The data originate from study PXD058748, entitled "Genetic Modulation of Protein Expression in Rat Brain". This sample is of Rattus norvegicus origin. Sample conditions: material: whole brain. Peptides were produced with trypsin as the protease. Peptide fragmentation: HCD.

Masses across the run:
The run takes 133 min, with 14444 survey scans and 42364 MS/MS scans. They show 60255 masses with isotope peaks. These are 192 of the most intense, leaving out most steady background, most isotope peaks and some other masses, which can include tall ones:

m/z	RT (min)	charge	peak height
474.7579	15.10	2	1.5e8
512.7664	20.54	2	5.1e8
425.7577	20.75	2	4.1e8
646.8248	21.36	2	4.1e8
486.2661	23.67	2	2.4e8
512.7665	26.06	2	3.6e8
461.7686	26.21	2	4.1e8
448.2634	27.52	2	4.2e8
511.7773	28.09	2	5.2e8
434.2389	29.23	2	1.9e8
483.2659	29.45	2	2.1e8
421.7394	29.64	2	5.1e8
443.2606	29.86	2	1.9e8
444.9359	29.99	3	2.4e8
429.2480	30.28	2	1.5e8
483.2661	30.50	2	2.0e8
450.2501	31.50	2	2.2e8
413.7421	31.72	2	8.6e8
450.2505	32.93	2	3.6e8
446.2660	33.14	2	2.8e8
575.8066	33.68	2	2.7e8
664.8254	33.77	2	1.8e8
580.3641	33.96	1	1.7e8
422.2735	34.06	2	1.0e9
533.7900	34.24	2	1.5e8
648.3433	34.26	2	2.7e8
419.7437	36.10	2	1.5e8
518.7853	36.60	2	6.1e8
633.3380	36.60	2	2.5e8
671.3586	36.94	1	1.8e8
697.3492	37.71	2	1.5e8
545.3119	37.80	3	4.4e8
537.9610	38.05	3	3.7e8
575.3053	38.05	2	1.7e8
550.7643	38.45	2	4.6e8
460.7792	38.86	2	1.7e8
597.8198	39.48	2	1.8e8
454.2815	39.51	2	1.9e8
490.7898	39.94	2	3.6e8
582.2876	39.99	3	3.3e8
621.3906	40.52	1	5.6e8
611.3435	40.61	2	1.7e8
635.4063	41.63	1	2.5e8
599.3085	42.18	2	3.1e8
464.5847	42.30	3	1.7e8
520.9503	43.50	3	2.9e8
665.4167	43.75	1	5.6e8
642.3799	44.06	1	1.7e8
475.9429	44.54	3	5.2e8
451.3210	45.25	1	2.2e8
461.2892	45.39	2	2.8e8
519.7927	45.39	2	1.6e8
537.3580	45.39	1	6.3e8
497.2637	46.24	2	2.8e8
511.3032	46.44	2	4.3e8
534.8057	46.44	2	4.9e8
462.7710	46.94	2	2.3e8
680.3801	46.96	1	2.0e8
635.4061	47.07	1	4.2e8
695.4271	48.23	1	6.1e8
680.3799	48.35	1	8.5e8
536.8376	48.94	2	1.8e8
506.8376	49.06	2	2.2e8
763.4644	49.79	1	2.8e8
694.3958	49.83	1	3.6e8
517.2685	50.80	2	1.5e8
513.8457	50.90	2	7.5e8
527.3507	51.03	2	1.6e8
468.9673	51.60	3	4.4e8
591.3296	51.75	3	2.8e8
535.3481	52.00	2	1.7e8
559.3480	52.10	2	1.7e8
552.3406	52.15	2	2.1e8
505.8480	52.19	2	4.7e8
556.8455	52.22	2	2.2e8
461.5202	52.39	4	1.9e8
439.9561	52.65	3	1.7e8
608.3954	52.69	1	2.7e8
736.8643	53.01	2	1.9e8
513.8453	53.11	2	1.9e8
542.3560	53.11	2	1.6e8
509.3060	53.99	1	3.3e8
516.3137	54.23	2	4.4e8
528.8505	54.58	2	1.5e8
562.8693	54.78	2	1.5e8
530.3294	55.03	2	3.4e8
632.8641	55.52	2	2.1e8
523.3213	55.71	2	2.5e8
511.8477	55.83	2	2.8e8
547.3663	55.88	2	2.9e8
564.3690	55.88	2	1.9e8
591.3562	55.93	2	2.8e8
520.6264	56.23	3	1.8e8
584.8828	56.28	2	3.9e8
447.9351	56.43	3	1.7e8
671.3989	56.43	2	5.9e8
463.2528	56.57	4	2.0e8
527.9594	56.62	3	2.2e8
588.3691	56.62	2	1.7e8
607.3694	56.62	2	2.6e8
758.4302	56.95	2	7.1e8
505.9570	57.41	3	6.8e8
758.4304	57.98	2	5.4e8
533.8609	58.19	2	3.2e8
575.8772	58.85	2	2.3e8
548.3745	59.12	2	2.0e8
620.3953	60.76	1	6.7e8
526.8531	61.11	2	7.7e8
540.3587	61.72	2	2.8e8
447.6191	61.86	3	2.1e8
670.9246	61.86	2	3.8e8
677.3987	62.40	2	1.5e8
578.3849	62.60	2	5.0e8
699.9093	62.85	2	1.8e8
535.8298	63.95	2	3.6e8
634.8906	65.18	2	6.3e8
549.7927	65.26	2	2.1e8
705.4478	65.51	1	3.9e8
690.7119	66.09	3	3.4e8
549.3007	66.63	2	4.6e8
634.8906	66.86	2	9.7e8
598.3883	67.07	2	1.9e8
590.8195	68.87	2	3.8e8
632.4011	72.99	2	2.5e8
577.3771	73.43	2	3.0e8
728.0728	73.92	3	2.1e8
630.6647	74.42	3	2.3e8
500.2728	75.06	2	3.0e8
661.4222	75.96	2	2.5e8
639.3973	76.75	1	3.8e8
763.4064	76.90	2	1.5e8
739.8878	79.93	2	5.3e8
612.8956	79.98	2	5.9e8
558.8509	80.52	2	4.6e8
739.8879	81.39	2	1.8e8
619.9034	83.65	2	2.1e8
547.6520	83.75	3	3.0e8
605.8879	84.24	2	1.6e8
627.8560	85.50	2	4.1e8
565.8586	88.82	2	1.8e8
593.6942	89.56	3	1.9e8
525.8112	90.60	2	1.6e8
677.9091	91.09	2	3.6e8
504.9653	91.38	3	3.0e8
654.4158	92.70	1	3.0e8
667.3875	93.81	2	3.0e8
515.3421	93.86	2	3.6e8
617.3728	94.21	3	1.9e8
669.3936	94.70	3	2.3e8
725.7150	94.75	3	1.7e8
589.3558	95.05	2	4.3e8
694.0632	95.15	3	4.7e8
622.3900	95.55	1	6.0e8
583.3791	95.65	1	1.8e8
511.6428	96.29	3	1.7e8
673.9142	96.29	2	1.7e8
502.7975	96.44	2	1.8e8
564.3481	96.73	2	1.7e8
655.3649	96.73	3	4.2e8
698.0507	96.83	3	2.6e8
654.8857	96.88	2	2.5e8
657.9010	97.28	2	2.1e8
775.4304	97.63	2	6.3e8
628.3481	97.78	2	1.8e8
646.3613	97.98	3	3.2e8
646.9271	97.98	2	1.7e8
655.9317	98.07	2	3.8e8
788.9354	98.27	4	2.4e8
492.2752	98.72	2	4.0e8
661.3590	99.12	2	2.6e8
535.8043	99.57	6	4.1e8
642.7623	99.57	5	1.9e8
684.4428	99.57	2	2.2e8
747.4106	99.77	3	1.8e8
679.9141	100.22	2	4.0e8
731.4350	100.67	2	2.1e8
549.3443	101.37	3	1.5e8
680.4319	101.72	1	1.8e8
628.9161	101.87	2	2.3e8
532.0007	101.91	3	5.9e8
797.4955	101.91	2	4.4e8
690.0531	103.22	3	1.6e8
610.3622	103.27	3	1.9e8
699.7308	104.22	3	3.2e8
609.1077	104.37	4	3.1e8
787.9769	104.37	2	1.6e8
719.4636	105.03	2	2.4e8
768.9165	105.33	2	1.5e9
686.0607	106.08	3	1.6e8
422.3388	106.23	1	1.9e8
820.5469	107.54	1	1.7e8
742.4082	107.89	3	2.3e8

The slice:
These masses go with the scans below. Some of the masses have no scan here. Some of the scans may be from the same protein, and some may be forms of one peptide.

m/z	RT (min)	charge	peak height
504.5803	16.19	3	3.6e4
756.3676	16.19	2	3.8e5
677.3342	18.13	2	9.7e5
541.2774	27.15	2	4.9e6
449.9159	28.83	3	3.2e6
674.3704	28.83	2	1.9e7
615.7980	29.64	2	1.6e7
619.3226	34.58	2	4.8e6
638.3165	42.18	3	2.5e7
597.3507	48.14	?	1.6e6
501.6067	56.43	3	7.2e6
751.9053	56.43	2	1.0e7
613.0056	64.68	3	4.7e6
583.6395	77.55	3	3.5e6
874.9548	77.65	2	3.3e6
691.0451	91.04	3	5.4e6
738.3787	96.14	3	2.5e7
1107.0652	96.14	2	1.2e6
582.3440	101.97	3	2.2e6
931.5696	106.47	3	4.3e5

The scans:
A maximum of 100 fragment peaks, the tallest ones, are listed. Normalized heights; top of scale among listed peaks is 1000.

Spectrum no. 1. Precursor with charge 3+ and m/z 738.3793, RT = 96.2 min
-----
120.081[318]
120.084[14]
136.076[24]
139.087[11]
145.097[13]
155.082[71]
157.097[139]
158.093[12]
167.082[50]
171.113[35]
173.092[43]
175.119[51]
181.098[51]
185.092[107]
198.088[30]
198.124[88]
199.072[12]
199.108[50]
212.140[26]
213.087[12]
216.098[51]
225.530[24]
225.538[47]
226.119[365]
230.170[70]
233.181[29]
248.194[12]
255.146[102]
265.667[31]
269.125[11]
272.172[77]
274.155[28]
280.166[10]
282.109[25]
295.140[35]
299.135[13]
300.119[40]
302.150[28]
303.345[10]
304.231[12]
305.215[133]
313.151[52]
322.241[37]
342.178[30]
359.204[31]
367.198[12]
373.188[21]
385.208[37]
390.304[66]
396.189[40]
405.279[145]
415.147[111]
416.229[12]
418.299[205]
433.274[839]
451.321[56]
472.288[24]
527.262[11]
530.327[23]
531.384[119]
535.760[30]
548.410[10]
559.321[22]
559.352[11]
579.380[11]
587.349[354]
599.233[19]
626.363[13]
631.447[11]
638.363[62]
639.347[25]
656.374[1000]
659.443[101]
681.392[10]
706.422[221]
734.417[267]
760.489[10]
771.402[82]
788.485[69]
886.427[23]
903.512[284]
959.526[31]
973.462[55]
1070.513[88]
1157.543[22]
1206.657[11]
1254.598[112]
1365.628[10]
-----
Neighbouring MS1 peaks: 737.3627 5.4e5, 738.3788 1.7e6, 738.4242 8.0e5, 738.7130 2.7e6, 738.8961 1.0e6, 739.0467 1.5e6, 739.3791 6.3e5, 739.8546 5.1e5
Assignment: [TMTpro]-QPGFPQPSPSDDPSLSPR, 0.99
Matched peaks:
| m/z | ion |
|---|---|
| 656.37 | y(6) |
| 433.27 | b(1) |
| 226.12 | int(PQ) |
| 587.35 | b(3) |
| 120.08 | imm F |
| 734.42 | b(4) |
| 706.42 | a(4) |
| 405.28 | a(1) |
| 157.10 | int(PS-28) |
| 305.22 | cleaved tag |
| 1254.60 | y(12) |
| 415.15 | int(PSDD) |
| 185.09 | int(PS) |
| 255.15 | y(2)-17 |
| 1070.51 | y(10) |
| 198.12 | int(PQ-28) |
| 771.40 | y(7) |
| 272.17 | y(2) |
| 155.08 | int(PG) |
| 638.36 | y(6)-18 |
| 973.46 | y(9) |
| 313.15 | int(QPS) |
| 175.12 | y(1) |
| 167.08 | int(PS-18) |
| 300.12 | int(PSD) |
| 385.21 | int(PSLS) |
| 295.14 | int(QPS-18) |
| 359.20 | y(3) |
| 959.53 | b(6) |
| 342.18 | y(3)-17 |
| 535.76 | y(10)(2+) |
| 302.15 | int(PGF) |
| 282.11 | int(PSD-18) |
| 639.35 | y(6)-17 |
| 472.29 | y(4) |
| 530.33 | b(2) |
| 886.43 | y(8) |
| 559.32 | y(5) |
| 1157.54 | y(11) |
| 373.19 | int(FPQ) |
| 599.23 | int(PSPSDD) |
| 213.09 | int(DP) |
| 158.09 | y(1)-17 |
| 527.26 | int(PGFPQ) |
| 559.35 | a(3) |
| 280.17 | y(5)(2+) |
| 1365.63 | y(13)-17 |

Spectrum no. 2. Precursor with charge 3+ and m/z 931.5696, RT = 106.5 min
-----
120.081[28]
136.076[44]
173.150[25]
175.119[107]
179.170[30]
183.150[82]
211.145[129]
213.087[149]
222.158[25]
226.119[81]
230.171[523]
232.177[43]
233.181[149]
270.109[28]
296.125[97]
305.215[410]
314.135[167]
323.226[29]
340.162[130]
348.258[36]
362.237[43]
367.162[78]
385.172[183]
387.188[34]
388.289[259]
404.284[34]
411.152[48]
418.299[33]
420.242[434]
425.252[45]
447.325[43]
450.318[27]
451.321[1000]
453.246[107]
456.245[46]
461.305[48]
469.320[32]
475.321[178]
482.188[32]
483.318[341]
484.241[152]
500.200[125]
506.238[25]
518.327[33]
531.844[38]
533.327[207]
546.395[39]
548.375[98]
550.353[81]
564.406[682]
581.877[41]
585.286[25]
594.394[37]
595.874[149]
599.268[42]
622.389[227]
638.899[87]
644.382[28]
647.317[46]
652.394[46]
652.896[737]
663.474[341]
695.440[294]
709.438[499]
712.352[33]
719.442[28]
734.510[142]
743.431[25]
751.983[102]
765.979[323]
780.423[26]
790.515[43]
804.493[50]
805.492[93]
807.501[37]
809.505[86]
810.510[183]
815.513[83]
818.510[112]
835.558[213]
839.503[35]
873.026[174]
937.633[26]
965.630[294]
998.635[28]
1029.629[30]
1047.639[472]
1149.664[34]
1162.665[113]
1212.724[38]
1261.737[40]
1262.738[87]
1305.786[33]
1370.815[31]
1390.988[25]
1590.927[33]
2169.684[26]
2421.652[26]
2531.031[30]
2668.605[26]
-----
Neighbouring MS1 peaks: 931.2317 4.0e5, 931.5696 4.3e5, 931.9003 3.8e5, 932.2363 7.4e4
Assignment: [TMTpro]-DIK[TMTpro]PQNLLVDPDTAVLK[TMTpro] via the M+1 peak, 0.90
Matched peaks:
| m/z | ion |
|---|---|
| 451.32 | y(1) |
| 652.90 | b(6)(2+) |
| 564.41 | y(2) |
| 709.44 | b(7)(2+) |
| 1047.64 | y(7) |
| 420.24 | b(1) |
| 305.22 | cleaved tag |
| 663.47 | y(3) |
| 483.32 | b(3)(2+) |
| 765.98 | b(8)(2+) |
| 965.63 | b(3) |
| 835.56 | y(5) |
| 533.33 | b(2) |
| 385.17 | int(PDTA) |
| 873.03 | b(10)(2+) |
| 314.14 | int(PDT) |
| 484.24 | int(PDTAV) |
| 595.87 | b(5)(2+) |
| 213.09 | int(DP) |
| 734.51 | y(4) |
| 340.16 | int(PQN) |
| 1162.67 | y(8) |
| 453.25 | int(PQNL) |
| 296.13 | int(PDT-18) |
| 1262.74 | y(9)+i |
| 815.51 | b(9)(2+) |
| 226.12 | int(PQ) |
| 1261.74 | y(9) |
| 546.40 | y(2)-18 |
| 531.84 | b(4)(2+) |
| 387.19 | int(DTAV) |
| 1029.63 | y(7)-18 |
| 644.38 | b(6)-17(2+) |
| 937.63 | a(3) |

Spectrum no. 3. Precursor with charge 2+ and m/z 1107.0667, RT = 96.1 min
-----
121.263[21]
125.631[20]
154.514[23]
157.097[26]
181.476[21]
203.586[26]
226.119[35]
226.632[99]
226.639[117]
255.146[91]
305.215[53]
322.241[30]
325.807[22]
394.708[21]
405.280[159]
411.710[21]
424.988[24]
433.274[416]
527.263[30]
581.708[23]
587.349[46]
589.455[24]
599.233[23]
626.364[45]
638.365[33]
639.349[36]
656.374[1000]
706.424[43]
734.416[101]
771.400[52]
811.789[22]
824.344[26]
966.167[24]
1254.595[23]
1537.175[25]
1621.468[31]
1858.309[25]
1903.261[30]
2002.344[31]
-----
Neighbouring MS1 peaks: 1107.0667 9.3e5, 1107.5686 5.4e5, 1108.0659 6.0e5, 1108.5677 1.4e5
The same neutral mass as scan 1, at another charge and at about the same time. The peaks in common include that scan's b(1), b(3), b(4), y(6), y(7) and y(12).
Assignment: [TMTpro]-QPGFPQPSPSDDPSLSPR, 0.90
Matched peaks:
| m/z | ion |
|---|---|
| 656.37 | y(6) |
| 433.27 | b(1) |
| 405.28 | a(1) |
| 734.42 | b(4) |
| 255.15 | y(2)-17 |
| 305.22 | cleaved tag |
| 771.40 | y(7) |
| 587.35 | b(3) |
| 706.42 | a(4) |
| 639.35 | y(6)-17 |
| 226.12 | int(PQ) |
| 638.37 | y(6)-18 |
| 527.26 | int(PGFPQ) |
| 1254.60 | y(12) |
| 599.23 | int(PSPSDD) |

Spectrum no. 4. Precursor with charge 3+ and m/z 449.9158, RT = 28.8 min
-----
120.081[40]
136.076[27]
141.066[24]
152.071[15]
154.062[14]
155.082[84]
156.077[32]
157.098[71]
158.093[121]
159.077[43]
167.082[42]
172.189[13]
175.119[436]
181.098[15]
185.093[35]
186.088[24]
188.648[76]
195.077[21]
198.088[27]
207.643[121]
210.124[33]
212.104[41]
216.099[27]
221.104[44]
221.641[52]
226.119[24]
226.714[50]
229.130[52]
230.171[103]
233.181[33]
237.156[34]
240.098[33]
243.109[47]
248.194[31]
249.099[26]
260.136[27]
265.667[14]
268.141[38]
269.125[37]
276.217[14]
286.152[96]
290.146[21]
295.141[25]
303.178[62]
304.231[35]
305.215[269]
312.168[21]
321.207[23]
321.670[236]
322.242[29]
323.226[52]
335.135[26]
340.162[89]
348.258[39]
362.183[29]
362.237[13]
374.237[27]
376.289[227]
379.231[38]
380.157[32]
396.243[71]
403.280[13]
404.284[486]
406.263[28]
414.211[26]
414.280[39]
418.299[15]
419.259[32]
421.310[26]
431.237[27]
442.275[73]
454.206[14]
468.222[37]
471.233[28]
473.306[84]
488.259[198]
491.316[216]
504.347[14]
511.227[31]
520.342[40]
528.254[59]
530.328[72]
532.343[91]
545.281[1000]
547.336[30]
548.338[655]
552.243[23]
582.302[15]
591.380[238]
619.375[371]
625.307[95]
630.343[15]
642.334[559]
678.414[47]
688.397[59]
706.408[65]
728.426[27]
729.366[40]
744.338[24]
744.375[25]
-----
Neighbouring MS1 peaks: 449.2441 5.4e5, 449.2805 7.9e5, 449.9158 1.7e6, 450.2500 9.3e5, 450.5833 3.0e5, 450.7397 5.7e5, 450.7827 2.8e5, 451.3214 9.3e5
Assignment: [TMTpro]-VSGASPGGQQR, 0.99
Matched peaks:
| m/z | ion |
|---|---|
| 545.28 | y(5) |
| 548.34 | b(3) |
| 642.33 | y(6) |
| 404.28 | b(1) |
| 175.12 | y(1) |
| 619.38 | b(4) |
| 305.22 | cleaved tag |
| 591.38 | a(4) |
| 321.67 | y(6)(2+) |
| 376.29 | a(1) |
| 491.32 | b(2) |
| 488.26 | y(4) |
| 158.09 | y(1)-17 |
| 286.15 | y(2)-17 |
| 625.31 | y(6)-17 |
| 340.16 | int(PGGQ) |
| 155.08 | int(PG) |
| 473.31 | b(2)-18 |
| 530.33 | b(3)-18 |
| 157.10 | int(SP-28) |
| 706.41 | b(5) |
| 303.18 | y(2) |
| 528.25 | y(5)-17 |
| 688.40 | b(5)-18 |
| 243.11 | int(GGQ) |
| 678.41 | a(5) |
| 159.08 | int(AS) |
| 167.08 | int(SP-18) |
| 212.10 | int(PGG) |
| 729.37 | y(7) |
| 520.34 | a(3) |
| 468.22 | int(PGGQQ) |
| 185.09 | int(SP) |
| 471.23 | y(4)-17 |
| 216.10 | int(SGA) |
| 198.09 | int(SGA-18) |
| 431.24 | y(3) |
| 414.21 | y(3)-17 |
| 141.07 | int(AS-18) |
| 186.09 | int(GQ) |

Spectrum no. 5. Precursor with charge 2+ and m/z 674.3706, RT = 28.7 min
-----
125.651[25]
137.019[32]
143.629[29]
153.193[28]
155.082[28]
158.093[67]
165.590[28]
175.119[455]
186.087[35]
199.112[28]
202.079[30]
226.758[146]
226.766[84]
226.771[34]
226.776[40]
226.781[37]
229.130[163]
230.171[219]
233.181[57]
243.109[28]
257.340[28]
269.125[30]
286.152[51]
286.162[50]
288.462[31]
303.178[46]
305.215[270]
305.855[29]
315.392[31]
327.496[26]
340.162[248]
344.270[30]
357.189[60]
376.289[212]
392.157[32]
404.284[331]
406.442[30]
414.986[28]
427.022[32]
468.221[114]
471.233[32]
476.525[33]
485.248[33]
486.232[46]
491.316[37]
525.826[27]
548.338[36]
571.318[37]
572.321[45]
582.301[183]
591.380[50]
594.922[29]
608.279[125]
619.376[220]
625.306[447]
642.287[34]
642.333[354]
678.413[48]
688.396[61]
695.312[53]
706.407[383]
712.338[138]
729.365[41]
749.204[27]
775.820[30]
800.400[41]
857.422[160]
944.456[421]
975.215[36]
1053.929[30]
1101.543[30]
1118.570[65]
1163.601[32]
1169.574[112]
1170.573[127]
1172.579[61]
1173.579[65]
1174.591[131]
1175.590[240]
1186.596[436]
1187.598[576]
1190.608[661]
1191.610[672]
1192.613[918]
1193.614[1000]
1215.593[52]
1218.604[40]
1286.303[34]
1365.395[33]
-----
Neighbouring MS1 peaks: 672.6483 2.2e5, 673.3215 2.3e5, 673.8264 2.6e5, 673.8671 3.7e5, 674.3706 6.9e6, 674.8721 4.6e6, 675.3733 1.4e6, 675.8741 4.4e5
Same neutral mass as scan 4, at another charge and at about the same time. The peaks in common include that scan's b(2), b(3), b(4), b(5), y(1), y(2), y(6) and y(7).
Assignment: [TMTpro]-VSGASPGGQQR, 0.99
Matched peaks:
| m/z | ion |
|---|---|
| 175.12 | y(1) |
| 625.31 | y(6)-17 |
| 944.46 | y(10) |
| 706.41 | b(5) |
| 642.33 | y(6) |
| 404.28 | b(1) |
| 305.22 | cleaved tag |
| 340.16 | int(PGGQ) |
| 619.38 | b(4) |
| 376.29 | a(1) |
| 857.42 | y(9) |
| 712.34 | y(7)-17 |
| 468.22 | int(PGGQQ) |
| 158.09 | y(1)-17 |
| 688.40 | b(5)-18 |
| 286.15 | y(2)-17 |
| 591.38 | a(4) |
| 678.41 | a(5) |
| 303.18 | y(2) |
| 729.37 | y(7) |
| 800.40 | y(8) |
| 491.32 | b(2) |
| 548.34 | b(3) |
| 471.23 | y(4)-17 |
| 243.11 | int(GGQ) |

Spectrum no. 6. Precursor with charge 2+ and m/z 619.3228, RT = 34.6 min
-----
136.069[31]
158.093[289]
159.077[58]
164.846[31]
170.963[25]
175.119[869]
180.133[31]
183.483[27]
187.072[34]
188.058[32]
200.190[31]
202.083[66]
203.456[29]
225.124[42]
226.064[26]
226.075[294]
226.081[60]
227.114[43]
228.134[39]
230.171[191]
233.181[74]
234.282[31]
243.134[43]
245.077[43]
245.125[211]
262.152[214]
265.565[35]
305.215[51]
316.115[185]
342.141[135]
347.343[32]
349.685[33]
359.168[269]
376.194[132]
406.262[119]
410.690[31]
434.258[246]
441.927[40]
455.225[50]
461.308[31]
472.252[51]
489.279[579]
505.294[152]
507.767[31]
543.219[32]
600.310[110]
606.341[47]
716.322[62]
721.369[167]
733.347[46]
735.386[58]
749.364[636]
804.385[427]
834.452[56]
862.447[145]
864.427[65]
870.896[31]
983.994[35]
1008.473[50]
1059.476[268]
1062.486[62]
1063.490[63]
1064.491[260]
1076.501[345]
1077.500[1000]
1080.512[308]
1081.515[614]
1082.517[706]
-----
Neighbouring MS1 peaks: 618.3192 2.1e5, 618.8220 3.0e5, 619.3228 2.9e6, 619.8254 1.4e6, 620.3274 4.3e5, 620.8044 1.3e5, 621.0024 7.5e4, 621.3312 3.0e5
Assignment: [TMTpro]-EADELNSR, 0.85; or something unlisted, 0.15
Matched peaks:
| m/z | ion |
|---|---|
| 175.12 | y(1) |
| 749.36 | b(4) |
| 489.28 | y(4) |
| 804.39 | y(7) |
| 158.09 | y(1)-17 |
| 359.17 | y(3)-17 |
| 434.26 | b(1) |
| 262.15 | y(2) |
| 245.13 | y(2)-17 |
| 316.12 | int(ADE) |
| 721.37 | a(4) |
| 505.29 | b(2) |
| 862.45 | b(5) |
| 376.19 | y(3) |
| 406.26 | a(1) |
| 600.31 | y(5)-18 |
| 202.08 | int(NS) |
| 716.32 | y(6)-17 |
| 159.08 | int(AD-28) |
| 834.45 | a(5) |
| 305.22 | cleaved tag |
| 472.25 | y(4)-17 |
| 733.35 | y(6) |
| 243.13 | int(EL) |
| 245.08 | int(DE) |
| 225.12 | int(EL-18) |
| 228.13 | int(LN) |
| 187.07 | int(AD) |

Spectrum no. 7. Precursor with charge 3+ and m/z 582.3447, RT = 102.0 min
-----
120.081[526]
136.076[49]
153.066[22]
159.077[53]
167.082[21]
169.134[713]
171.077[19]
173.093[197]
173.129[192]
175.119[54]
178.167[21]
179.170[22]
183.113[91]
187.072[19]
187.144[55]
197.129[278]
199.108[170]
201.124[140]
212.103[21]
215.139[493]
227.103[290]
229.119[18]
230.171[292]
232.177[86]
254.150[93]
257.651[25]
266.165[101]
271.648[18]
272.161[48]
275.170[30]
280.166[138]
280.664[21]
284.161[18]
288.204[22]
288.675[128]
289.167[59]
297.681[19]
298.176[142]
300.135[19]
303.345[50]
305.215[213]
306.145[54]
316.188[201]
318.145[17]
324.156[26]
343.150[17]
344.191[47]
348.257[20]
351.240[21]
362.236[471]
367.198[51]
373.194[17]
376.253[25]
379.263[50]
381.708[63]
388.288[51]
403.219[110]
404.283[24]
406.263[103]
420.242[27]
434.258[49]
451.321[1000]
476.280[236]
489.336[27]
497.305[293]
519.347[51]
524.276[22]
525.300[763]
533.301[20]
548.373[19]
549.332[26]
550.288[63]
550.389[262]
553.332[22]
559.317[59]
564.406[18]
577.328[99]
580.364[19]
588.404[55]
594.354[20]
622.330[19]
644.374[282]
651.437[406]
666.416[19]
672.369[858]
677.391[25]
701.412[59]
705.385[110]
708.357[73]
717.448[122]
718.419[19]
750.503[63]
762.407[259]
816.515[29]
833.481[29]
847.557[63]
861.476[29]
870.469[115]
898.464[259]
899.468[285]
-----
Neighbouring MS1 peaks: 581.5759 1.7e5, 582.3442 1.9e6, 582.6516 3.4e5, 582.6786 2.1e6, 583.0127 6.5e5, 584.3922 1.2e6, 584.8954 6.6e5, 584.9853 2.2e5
Assignment: [TMTpro]-GYFPEPVTVK[TMTpro], 0.99
Matched peaks:
| m/z | ion |
|---|---|
| 451.32 | y(1) |
| 672.37 | b(3) |
| 525.30 | b(2) |
| 169.13 | int(PV-28) |
| 120.08 | imm F |
| 362.24 | b(1) |
| 651.44 | y(3) |
| 497.31 | a(2) |
| 227.10 | int(PE) |
| 899.47 | b(5)+i |
| 644.37 | a(3) |
| 197.13 | int(PV) |
| 550.39 | y(2) |
| 898.46 | b(5) |
| 305.22 | cleaved tag |
| 173.13 | int(VT-28) |
| 199.11 | int(PE-28) |
| 298.18 | int(PVT) |
| 201.12 | int(VT) |
| 280.17 | int(PVT-18) |
| 870.47 | a(5) |
| 183.11 | int(VT-18) |
| 750.50 | y(4) |
| 847.56 | y(5) |
| 306.15 | int(PEP-18) |
| 136.08 | imm Y |
| 324.16 | int(PEP) |
| 524.28 | int(PEPVT) |

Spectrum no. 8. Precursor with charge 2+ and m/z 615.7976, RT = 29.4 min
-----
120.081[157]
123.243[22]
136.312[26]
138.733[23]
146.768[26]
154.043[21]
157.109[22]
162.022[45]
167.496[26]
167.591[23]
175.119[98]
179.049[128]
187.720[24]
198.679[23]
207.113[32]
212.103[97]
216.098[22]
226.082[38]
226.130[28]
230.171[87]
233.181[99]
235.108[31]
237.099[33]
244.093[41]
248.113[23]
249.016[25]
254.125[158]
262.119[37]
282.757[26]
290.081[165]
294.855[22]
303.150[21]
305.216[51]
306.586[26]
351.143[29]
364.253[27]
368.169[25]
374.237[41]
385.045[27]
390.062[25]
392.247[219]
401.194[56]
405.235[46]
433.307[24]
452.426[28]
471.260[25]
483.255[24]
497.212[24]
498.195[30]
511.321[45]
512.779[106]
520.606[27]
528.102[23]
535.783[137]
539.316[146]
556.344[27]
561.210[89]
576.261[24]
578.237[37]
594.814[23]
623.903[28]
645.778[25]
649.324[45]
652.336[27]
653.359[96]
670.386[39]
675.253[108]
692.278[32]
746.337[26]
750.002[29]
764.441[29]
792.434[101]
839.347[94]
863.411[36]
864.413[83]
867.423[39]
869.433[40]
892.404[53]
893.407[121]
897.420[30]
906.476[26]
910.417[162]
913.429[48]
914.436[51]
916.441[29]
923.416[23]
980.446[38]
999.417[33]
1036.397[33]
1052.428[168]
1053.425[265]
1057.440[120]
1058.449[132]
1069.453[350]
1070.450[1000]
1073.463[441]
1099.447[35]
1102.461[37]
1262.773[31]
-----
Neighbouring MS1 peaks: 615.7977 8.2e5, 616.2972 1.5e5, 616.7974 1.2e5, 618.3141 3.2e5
Assignment: [TMTpro]-SFNRNEC[Carbamidomethyl], 0.95
Matched peaks:
| m/z | ion |
|---|---|
| 392.25 | b(1) |
| 290.08 | y(2)-18 |
| 120.08 | imm F |
| 539.32 | b(2) |
| 179.05 | y(1) |
| 675.25 | y(5)-17 |
| 792.43 | b(4)-17 |
| 653.36 | b(3) |
| 839.35 | y(6) |
| 561.21 | y(4)-17 |
| 305.22 | cleaved tag |
| 405.24 | b(4)(2+) |
| 511.32 | a(2) |
| 578.24 | y(4) |
| 692.28 | y(5) |
| 364.25 | a(1) |
| 906.48 | b(5)-17 |

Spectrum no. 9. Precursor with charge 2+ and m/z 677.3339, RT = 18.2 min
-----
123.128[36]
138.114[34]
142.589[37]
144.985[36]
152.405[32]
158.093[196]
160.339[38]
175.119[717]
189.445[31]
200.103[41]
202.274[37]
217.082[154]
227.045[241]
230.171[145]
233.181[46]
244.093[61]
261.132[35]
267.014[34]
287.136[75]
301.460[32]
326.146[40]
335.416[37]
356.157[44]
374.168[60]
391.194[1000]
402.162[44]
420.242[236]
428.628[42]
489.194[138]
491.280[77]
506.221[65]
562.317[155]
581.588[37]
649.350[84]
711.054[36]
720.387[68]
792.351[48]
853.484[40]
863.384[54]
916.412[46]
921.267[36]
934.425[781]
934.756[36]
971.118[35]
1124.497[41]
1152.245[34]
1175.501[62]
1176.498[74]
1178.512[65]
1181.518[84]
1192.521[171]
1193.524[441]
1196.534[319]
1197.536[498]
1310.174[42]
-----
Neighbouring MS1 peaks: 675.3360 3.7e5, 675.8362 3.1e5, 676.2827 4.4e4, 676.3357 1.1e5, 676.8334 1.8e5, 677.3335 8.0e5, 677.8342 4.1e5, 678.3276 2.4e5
Assignment: [TMTpro]-DAASAQDSER, 0.99
Matched peaks:
| m/z | ion |
|---|---|
| 391.19 | y(3) |
| 934.43 | y(9) |
| 175.12 | y(1) |
| 420.24 | b(1) |
| 158.09 | y(1)-17 |
| 562.32 | b(3) |
| 217.08 | int(SE) |
| 489.19 | y(4)-17 |
| 649.35 | b(4) |
| 491.28 | b(2) |
| 287.14 | y(2)-17 |
| 720.39 | b(5) |
| 506.22 | y(4) |
| 244.09 | int(QD) |
| 374.17 | y(3)-17 |
| 863.38 | y(8) |
| 792.35 | y(7) |
| 916.41 | y(9)-18 |
| 402.16 | int(SAQD) |
| 200.10 | int(AQ) |

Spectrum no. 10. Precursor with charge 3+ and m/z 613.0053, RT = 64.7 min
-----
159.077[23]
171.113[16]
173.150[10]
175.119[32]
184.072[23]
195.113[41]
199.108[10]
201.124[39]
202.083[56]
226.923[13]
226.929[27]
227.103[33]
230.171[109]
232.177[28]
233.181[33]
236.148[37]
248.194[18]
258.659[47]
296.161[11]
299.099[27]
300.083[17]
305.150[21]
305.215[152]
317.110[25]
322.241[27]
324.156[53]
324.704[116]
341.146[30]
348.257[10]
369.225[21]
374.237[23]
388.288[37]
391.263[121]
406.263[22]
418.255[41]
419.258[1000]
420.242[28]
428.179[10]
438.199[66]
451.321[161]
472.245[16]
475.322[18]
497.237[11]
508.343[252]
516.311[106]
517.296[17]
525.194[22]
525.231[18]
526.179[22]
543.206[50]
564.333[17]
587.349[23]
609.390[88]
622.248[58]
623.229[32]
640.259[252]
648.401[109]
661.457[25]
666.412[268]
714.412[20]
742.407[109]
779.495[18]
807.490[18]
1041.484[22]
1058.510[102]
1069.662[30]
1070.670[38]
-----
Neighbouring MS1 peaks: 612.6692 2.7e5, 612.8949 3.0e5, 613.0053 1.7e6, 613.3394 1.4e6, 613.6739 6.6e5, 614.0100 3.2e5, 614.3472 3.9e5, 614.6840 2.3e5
Assignment: [TMTpro]-NPPENSDIGTGK[TMTpro], 0.99
Matched peaks:
| m/z | ion |
|---|---|
| 419.26 | b(1) |
| 666.41 | y(4) |
| 508.34 | y(2) |
| 640.26 | int(PPENSD) |
| 451.32 | y(1) |
| 305.22 | cleaved tag |
| 391.26 | a(1) |
| 324.70 | y(4)-18(2+) |
| 648.40 | y(4)-18 |
| 742.41 | b(4) |
| 516.31 | b(2) |
| 1058.51 | b(7) |
| 609.39 | y(3) |
| 438.20 | int(PPEN) |
| 202.08 | int(NS) |
| 324.16 | int(PPE) |
| 543.21 | int(PENSD) |
| 195.11 | int(PP) |
| 227.10 | int(PE) |
| 341.15 | int(PEN) |
| 299.10 | int(NSD-18) |
| 317.11 | int(NSD) |
| 159.08 | int(GT) |
| 184.07 | int(NS-18) |
| 1041.48 | b(7)-17 |
| 714.41 | a(4) |
| 779.50 | y(5) |
| 525.23 | int(PPENS) |
| 171.11 | int(IG) |
| 199.11 | int(PE-28) |
| 428.18 | int(PENS) |

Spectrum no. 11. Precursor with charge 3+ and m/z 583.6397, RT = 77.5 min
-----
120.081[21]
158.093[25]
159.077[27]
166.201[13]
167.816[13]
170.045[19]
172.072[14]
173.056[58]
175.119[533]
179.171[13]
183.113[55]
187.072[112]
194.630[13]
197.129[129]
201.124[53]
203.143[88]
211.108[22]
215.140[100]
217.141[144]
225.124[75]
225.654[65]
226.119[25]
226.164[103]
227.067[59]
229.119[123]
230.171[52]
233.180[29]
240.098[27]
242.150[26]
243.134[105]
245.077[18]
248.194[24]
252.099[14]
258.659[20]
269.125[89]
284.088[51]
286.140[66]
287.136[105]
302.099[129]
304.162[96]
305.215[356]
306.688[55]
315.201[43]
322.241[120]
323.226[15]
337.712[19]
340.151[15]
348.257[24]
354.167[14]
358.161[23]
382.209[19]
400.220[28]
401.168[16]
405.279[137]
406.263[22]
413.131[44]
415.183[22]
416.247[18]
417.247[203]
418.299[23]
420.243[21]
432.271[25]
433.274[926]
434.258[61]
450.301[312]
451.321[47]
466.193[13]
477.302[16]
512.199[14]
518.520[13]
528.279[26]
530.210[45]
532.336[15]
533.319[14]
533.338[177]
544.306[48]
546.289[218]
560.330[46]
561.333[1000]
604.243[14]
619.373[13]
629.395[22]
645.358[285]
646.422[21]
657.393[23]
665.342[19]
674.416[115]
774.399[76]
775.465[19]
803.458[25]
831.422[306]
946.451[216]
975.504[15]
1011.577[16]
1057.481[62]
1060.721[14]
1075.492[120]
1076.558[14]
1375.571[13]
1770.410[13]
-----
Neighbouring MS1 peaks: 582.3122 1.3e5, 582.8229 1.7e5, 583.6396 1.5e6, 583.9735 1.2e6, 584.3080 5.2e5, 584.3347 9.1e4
Assignment: [TMTpro]-QQLEDGEVEIER, 0.99
Matched peaks:
| m/z | ion |
|---|---|
| 561.33 | b(2) |
| 433.27 | b(1) |
| 175.12 | y(1) |
| 305.22 | cleaved tag |
| 831.42 | y(7) |
| 645.36 | y(5) |
| 546.29 | y(4) |
| 946.45 | y(8) |
| 417.25 | y(3) |
| 533.34 | a(2) |
| 405.28 | a(1) |
| 302.10 | int(EDG) |
| 229.12 | int(EV) |
| 1075.49 | y(9) |
| 674.42 | b(3) |
| 187.07 | int(GE) |
| 243.13 | int(LE) |
| 287.14 | y(2)-17 |
| 215.14 | int(LE-28) |
| 304.16 | y(2) |
| 774.40 | y(6) |
| 225.12 | int(LE-18) |
| 286.14 | int(GEV) |
| 1057.48 | y(9)-18 |
| 227.07 | int(ED-18) |
| 173.06 | int(DG) |
| 201.12 | int(EV-28) |
| 284.09 | int(EDG-18) |
| 544.31 | b(2)-17 |
| 400.22 | y(3)-17 |
| 159.08 | int(GE-28) |
| 242.15 | int(QL) |
| 528.28 | y(4)-18 |
| 158.09 | y(1)-17 |
| 803.46 | b(4) |
| 358.16 | int(LED) |
| 657.39 | b(3)-17 |
| 211.11 | int(EV-18) |
| 415.18 | int(LEDG) |
| 646.42 | a(3) |
| 775.47 | a(4) |
| 245.08 | int(ED) |
| 401.17 | int(DGEV) |
| 975.50 | b(6) |
| 340.15 | int(LED-18) |

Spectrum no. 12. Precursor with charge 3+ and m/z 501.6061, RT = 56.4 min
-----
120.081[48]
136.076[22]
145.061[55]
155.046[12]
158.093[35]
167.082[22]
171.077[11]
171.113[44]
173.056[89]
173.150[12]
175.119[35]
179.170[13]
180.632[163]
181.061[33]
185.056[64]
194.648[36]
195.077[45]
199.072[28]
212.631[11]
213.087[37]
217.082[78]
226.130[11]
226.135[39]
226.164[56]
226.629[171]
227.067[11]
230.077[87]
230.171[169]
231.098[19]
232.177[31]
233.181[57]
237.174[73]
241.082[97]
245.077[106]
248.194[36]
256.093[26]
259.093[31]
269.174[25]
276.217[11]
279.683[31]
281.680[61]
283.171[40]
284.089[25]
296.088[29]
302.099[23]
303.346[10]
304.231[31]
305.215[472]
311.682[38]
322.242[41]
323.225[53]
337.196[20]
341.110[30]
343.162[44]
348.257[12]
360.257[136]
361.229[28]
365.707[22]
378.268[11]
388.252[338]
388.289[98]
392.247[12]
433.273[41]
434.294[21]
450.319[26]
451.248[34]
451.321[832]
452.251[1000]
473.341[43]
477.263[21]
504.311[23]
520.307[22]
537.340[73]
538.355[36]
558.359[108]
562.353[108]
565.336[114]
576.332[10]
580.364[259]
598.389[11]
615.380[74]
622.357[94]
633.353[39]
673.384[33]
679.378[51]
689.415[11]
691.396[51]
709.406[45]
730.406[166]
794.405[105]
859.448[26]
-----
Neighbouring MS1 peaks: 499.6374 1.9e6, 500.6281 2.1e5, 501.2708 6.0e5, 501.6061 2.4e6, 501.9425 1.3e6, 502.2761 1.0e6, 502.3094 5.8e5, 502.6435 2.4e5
Assignment: [TMTpro]-M[Oxidation]LGGDEEK[TMTpro], 0.99
Matched peaks:
| m/z | ion |
|---|---|
| 452.25 | b(1) |
| 451.32 | y(1) |
| 305.22 | cleaved tag |
| 580.36 | y(2) |
| 730.41 | b(5)-64 |
| 565.34 | b(2) |
| 562.35 | y(2)-18 |
| 558.36 | b(3)-64 |
| 245.08 | int(DE) |
| 794.41 | b(5) |
| 241.08 | int(EE-18) |
| 622.36 | b(3) |
| 173.06 | int(GD) |
| 230.08 | int(GGD) |
| 217.08 | int(DE-28) |
| 615.38 | b(4)-64 |
| 537.34 | a(2) |
| 281.68 | y(2)-18(2+) |
| 226.16 | y(1)(2+) |
| 145.06 | int(GD-28) |
| 679.38 | b(4) |
| 691.40 | y(3)-18 |
| 709.41 | y(3) |
| 171.11 | int(LG) |
| 343.16 | int(LGGD) |
| 259.09 | int(EE) |
| 859.45 | b(6)-64 |
| 284.09 | int(GDE-18) |
| 302.10 | int(GDE) |
| 434.29 | y(1)-17 |
| 231.10 | int(EE-28) |
| 227.07 | int(DE-18) |

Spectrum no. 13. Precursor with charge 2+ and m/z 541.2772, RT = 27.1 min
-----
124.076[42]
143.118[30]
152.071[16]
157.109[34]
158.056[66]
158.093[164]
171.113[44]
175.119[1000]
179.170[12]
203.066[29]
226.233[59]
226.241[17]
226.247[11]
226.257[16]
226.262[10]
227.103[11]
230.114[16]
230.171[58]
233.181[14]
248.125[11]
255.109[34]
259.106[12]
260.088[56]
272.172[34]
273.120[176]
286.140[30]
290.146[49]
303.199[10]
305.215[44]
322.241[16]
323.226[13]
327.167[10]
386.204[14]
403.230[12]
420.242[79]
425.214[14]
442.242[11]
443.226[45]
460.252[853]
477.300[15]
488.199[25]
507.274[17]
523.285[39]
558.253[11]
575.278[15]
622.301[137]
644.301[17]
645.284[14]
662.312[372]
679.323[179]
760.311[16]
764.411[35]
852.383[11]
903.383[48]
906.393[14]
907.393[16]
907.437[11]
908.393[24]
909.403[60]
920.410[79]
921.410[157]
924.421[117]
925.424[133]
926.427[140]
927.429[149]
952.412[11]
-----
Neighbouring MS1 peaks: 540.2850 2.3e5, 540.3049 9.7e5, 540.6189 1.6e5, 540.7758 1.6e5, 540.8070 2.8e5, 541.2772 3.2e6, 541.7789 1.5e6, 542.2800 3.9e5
Assignment: [TMTpro]-DSDGLDR, 0.99
Matched peaks:
| m/z | ion |
|---|---|
| 175.12 | y(1) |
| 460.25 | y(4) |
| 662.31 | y(6) |
| 679.32 | b(4) |
| 273.12 | y(2)-17 |
| 158.09 | y(1)-17 |
| 622.30 | b(3) |
| 420.24 | b(1) |
| 260.09 | int(SDG) |
| 290.15 | y(2) |
| 443.23 | y(4)-17 |
| 171.11 | int(GL) |
| 305.22 | cleaved tag |
| 157.11 | y(1)-18 |
| 143.12 | int(GL-28) |
| 286.14 | int(DGL) |
| 203.07 | int(SD) |
| 644.30 | y(6)-18 |
| 507.27 | b(2) |
| 575.28 | y(5) |
| 386.20 | y(3)-17 |
| 645.28 | y(6)-17 |
| 403.23 | y(3) |
| 558.25 | y(5)-17 |
| 442.24 | y(4)-18 |
| 907.44 | b(6) |

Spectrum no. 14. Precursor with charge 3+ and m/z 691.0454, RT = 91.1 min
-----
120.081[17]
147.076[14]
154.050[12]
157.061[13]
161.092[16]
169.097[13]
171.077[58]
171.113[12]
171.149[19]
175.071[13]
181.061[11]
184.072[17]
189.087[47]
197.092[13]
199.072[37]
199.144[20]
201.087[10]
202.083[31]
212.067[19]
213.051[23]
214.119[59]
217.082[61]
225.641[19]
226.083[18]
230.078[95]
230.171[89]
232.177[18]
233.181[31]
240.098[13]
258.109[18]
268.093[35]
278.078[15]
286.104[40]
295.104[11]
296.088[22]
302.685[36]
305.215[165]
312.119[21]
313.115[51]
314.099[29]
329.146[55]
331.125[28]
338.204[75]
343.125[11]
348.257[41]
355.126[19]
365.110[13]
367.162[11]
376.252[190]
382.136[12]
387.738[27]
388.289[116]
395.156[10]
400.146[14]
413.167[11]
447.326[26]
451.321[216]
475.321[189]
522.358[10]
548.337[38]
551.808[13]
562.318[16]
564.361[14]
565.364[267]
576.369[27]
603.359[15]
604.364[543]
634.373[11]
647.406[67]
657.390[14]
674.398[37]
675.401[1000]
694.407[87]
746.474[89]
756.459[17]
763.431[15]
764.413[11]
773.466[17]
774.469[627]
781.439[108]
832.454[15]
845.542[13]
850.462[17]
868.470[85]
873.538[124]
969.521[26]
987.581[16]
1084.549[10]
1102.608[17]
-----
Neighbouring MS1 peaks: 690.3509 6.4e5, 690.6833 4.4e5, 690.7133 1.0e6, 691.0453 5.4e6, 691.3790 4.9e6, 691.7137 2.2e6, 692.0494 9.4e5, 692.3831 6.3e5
Assignment: [TMTpro]-AVEAVVNDTSSENK[TMTpro], 0.99
Matched peaks:
| m/z | ion |
|---|---|
| 675.40 | b(4) |
| 774.47 | b(5) |
| 604.36 | b(3) |
| 565.36 | y(2) |
| 451.32 | y(1) |
| 376.25 | b(1) |
| 475.32 | b(2) |
| 305.22 | cleaved tag |
| 873.54 | b(6) |
| 781.44 | y(4) |
| 230.08 | int(ND) |
| 746.47 | a(5) |
| 694.41 | y(3) |
| 868.47 | y(5) |
| 647.41 | a(4) |
| 217.08 | int(DT) |
| 214.12 | int(VN) |
| 171.08 | int(TS-18) |
| 329.15 | int(VND) |
| 313.12 | int(NDT-18) |
| 189.09 | int(TS) |
| 348.26 | a(1) |
| 548.34 | y(2)-17 |
| 199.07 | int(DT-18) |
| 202.08 | int(ND-28) |
| 331.13 | int(NDT) |
| 576.37 | a(3) |
| 969.52 | y(6) |
| 447.33 | a(2) |
| 199.14 | int(VV) |
| 171.15 | int(VV-28) |
| 1102.61 | b(8) |
| 756.46 | b(5)-18 |
| 850.46 | y(5)-18 |
| 161.09 | int(TS-28) |
| 987.58 | b(7) |
| 763.43 | y(4)-18 |
| 657.39 | b(4)-18 |
| 147.08 | int(SS-28) |
| 845.54 | a(6) |
| 175.07 | int(SS) |
| 157.06 | int(SS-18) |
| 171.11 | int(AV) |
| 764.41 | y(4)-17 |
| 201.09 | int(EA) |
| 1084.55 | y(7) |

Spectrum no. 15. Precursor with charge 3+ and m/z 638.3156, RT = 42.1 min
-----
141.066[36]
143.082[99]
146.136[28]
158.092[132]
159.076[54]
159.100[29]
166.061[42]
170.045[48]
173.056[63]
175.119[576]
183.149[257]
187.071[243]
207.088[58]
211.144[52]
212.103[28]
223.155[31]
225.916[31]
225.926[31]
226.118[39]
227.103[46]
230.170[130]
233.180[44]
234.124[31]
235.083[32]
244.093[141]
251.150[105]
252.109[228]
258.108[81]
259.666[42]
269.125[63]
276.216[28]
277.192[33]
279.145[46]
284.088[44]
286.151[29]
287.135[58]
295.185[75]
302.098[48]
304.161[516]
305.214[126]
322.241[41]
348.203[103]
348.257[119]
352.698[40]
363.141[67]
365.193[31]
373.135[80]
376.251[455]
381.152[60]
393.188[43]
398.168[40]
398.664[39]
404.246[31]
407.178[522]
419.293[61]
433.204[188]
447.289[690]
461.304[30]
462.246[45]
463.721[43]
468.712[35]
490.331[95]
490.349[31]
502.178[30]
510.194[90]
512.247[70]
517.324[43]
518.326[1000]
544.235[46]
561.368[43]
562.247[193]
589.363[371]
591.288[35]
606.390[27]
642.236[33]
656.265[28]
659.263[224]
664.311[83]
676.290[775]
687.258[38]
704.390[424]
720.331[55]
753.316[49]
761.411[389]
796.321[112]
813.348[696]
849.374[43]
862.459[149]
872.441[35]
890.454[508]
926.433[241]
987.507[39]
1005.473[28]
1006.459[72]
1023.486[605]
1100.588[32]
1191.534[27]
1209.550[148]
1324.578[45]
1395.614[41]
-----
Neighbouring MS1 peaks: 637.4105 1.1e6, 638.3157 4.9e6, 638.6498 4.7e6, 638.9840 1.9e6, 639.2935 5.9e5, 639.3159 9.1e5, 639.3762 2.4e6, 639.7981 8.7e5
Assignment: [TMTpro]-AAAADGEPLHNEEER, 0.99
Matched peaks:
| m/z | ion |
|---|---|
| 518.33 | b(3) |
| 676.29 | y(5) |
| 813.35 | y(6) |
| 447.29 | b(2) |
| 1023.49 | y(8) |
| 175.12 | y(1) |
| 407.18 | y(6)(2+) |
| 304.16 | y(2) |
| 890.45 | b(7) |
| 376.25 | b(1) |
| 704.39 | b(5) |
| 761.41 | b(6) |
| 589.36 | b(4) |
| 183.15 | int(PL-28) |
| 187.07 | int(AD) |
| 926.43 | y(7) |
| 252.11 | int(HN) |
| 659.26 | y(5)-17 |
| 562.25 | y(4) |
| 433.20 | y(3) |
| 862.46 | a(7) |
| 1209.55 | y(10) |
| 244.09 | int(NE) |
| 158.09 | y(1)-17 |
| 305.21 | cleaved tag |
| 348.26 | a(1) |
| 796.32 | y(6)-17 |
| 251.15 | int(LH) |
| 348.20 | int(PLH) |
| 143.08 | int(AA) |
| 490.33 | a(3) |
| 510.19 | int(HNEE) |
| 258.11 | int(AAD) |
| 373.14 | int(NEE) |
| 1006.46 | y(8)-17 |
| 512.25 | y(8)(2+) |
| 363.14 | int(HNE-18) |
| 173.06 | int(DG) |
| 419.29 | a(2) |
| 381.15 | int(HNE) |
| 287.14 | y(2)-17 |
| 720.33 | int(PLHNEE) |
| 159.08 | int(AD-28) |
| 211.14 | int(PL) |
| 302.10 | int(DGE) |
| 544.24 | y(4)-18 |
| 227.10 | int(EP) |
| 462.25 | int(PLHN) |
| 1324.58 | y(11) |
| 284.09 | int(DGE-18) |
| 463.72 | y(7)(2+) |
| 561.37 | a(4) |
| 1395.61 | y(12) |
| 398.66 | y(6)-17(2+) |
| 987.51 | b(8) |
| 591.29 | int(PLHNE) |
| 872.44 | b(7)-18 |
| 1100.59 | b(9) |
| 223.16 | int(LH-28) |
| 365.19 | int(LHN) |
| 502.18 | int(NEEE) |
| 286.15 | y(2)-18 |
| 1005.47 | y(8)-18 |
| 1191.53 | y(10)-18 |

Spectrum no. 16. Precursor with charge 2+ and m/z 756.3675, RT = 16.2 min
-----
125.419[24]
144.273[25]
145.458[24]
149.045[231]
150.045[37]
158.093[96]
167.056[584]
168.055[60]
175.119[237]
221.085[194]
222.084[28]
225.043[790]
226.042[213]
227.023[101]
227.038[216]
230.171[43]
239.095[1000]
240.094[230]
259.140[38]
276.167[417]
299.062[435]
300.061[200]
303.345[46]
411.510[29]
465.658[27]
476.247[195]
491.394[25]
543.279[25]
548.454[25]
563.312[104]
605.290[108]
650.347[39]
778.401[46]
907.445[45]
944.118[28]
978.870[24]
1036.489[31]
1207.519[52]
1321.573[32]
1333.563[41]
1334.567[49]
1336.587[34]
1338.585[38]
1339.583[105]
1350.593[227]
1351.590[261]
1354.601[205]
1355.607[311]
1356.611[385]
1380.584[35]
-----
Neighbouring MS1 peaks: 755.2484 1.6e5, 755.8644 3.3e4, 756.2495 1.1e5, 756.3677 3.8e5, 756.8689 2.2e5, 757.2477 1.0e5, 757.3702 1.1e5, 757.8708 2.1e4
Assignment: [TMTpro]-SGNSQEEAETR, 0.99
Matched peaks:
| m/z | ion |
|---|---|
| 276.17 | y(2) |
| 175.12 | y(1) |
| 476.25 | y(4) |
| 605.29 | y(5) |
| 563.31 | b(3) |
| 158.09 | y(1)-17 |
| 778.40 | b(5) |
| 907.45 | b(6) |
| 650.35 | b(4) |
| 259.14 | y(2)-17 |
| 1036.49 | b(7) |

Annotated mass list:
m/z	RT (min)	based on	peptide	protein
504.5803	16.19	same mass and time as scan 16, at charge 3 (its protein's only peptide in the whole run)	[TMTpro]-SGNSQEEAETR	Lipe (rests on one peptide)
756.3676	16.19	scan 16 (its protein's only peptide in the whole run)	[TMTpro]-SGNSQEEAETR	Lipe (rests on one peptide)
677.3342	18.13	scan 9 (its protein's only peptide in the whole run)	[TMTpro]-DAASAQDSER	Kmt2d (rests on one peptide)
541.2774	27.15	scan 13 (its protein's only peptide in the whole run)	[TMTpro]-DSDGLDR	Osbpl7 (rests on one peptide)
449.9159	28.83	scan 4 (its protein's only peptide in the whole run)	[TMTpro]-VSGASPGGQQR	Syn1 (rests on one peptide)
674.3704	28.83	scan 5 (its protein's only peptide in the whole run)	[TMTpro]-VSGASPGGQQR	Syn1 (rests on one peptide)
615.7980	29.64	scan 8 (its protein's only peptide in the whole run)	[TMTpro]-SFNRNEC[Carbamidomethyl]	Ig kappa chain C region, A allele (P01836) (rests on one peptide)
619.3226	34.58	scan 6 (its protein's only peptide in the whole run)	[TMTpro]-EADELNSR	Lama5 (rests on one peptide)
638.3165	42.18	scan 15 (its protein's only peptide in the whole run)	[TMTpro]-AAAADGEPLHNEEER	Ddrgk1 (rests on one peptide)
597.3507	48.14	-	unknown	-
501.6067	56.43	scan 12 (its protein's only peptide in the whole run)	[TMTpro]-M[Oxidation]LGGDEEK[TMTpro]	Cplx1 (rests on one peptide)
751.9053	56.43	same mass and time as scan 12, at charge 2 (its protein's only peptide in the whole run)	[TMTpro]-M[Oxidation]LGGDEEK[TMTpro]	Cplx1 (rests on one peptide)
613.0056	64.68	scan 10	[TMTpro]-NPPENSDIGTGK[TMTpro]	Eif5
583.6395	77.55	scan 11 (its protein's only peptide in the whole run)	[TMTpro]-QQLEDGEVEIER	Rasgrf1 (rests on one peptide)
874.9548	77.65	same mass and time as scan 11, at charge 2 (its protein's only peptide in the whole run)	[TMTpro]-QQLEDGEVEIER	Rasgrf1 (rests on one peptide)
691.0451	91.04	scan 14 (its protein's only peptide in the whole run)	[TMTpro]-AVEAVVNDTSSENK[TMTpro]	Heatr5b (rests on one peptide)
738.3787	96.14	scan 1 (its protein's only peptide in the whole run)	[TMTpro]-QPGFPQPSPSDDPSLSPR	Ppp1r14a (rests on one peptide)
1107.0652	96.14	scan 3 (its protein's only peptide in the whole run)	[TMTpro]-QPGFPQPSPSDDPSLSPR	Ppp1r14a (rests on one peptide)
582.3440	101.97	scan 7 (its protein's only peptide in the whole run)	[TMTpro]-GYFPEPVTVK[TMTpro]	Ig gamma-2C chain C region (P20762) (rests on one peptide)
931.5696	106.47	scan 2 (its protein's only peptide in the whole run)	[TMTpro]-DIK[TMTpro]PQNLLVDPDTAVLK[TMTpro] via the M+1 peak	Gsk3a (rests on one peptide)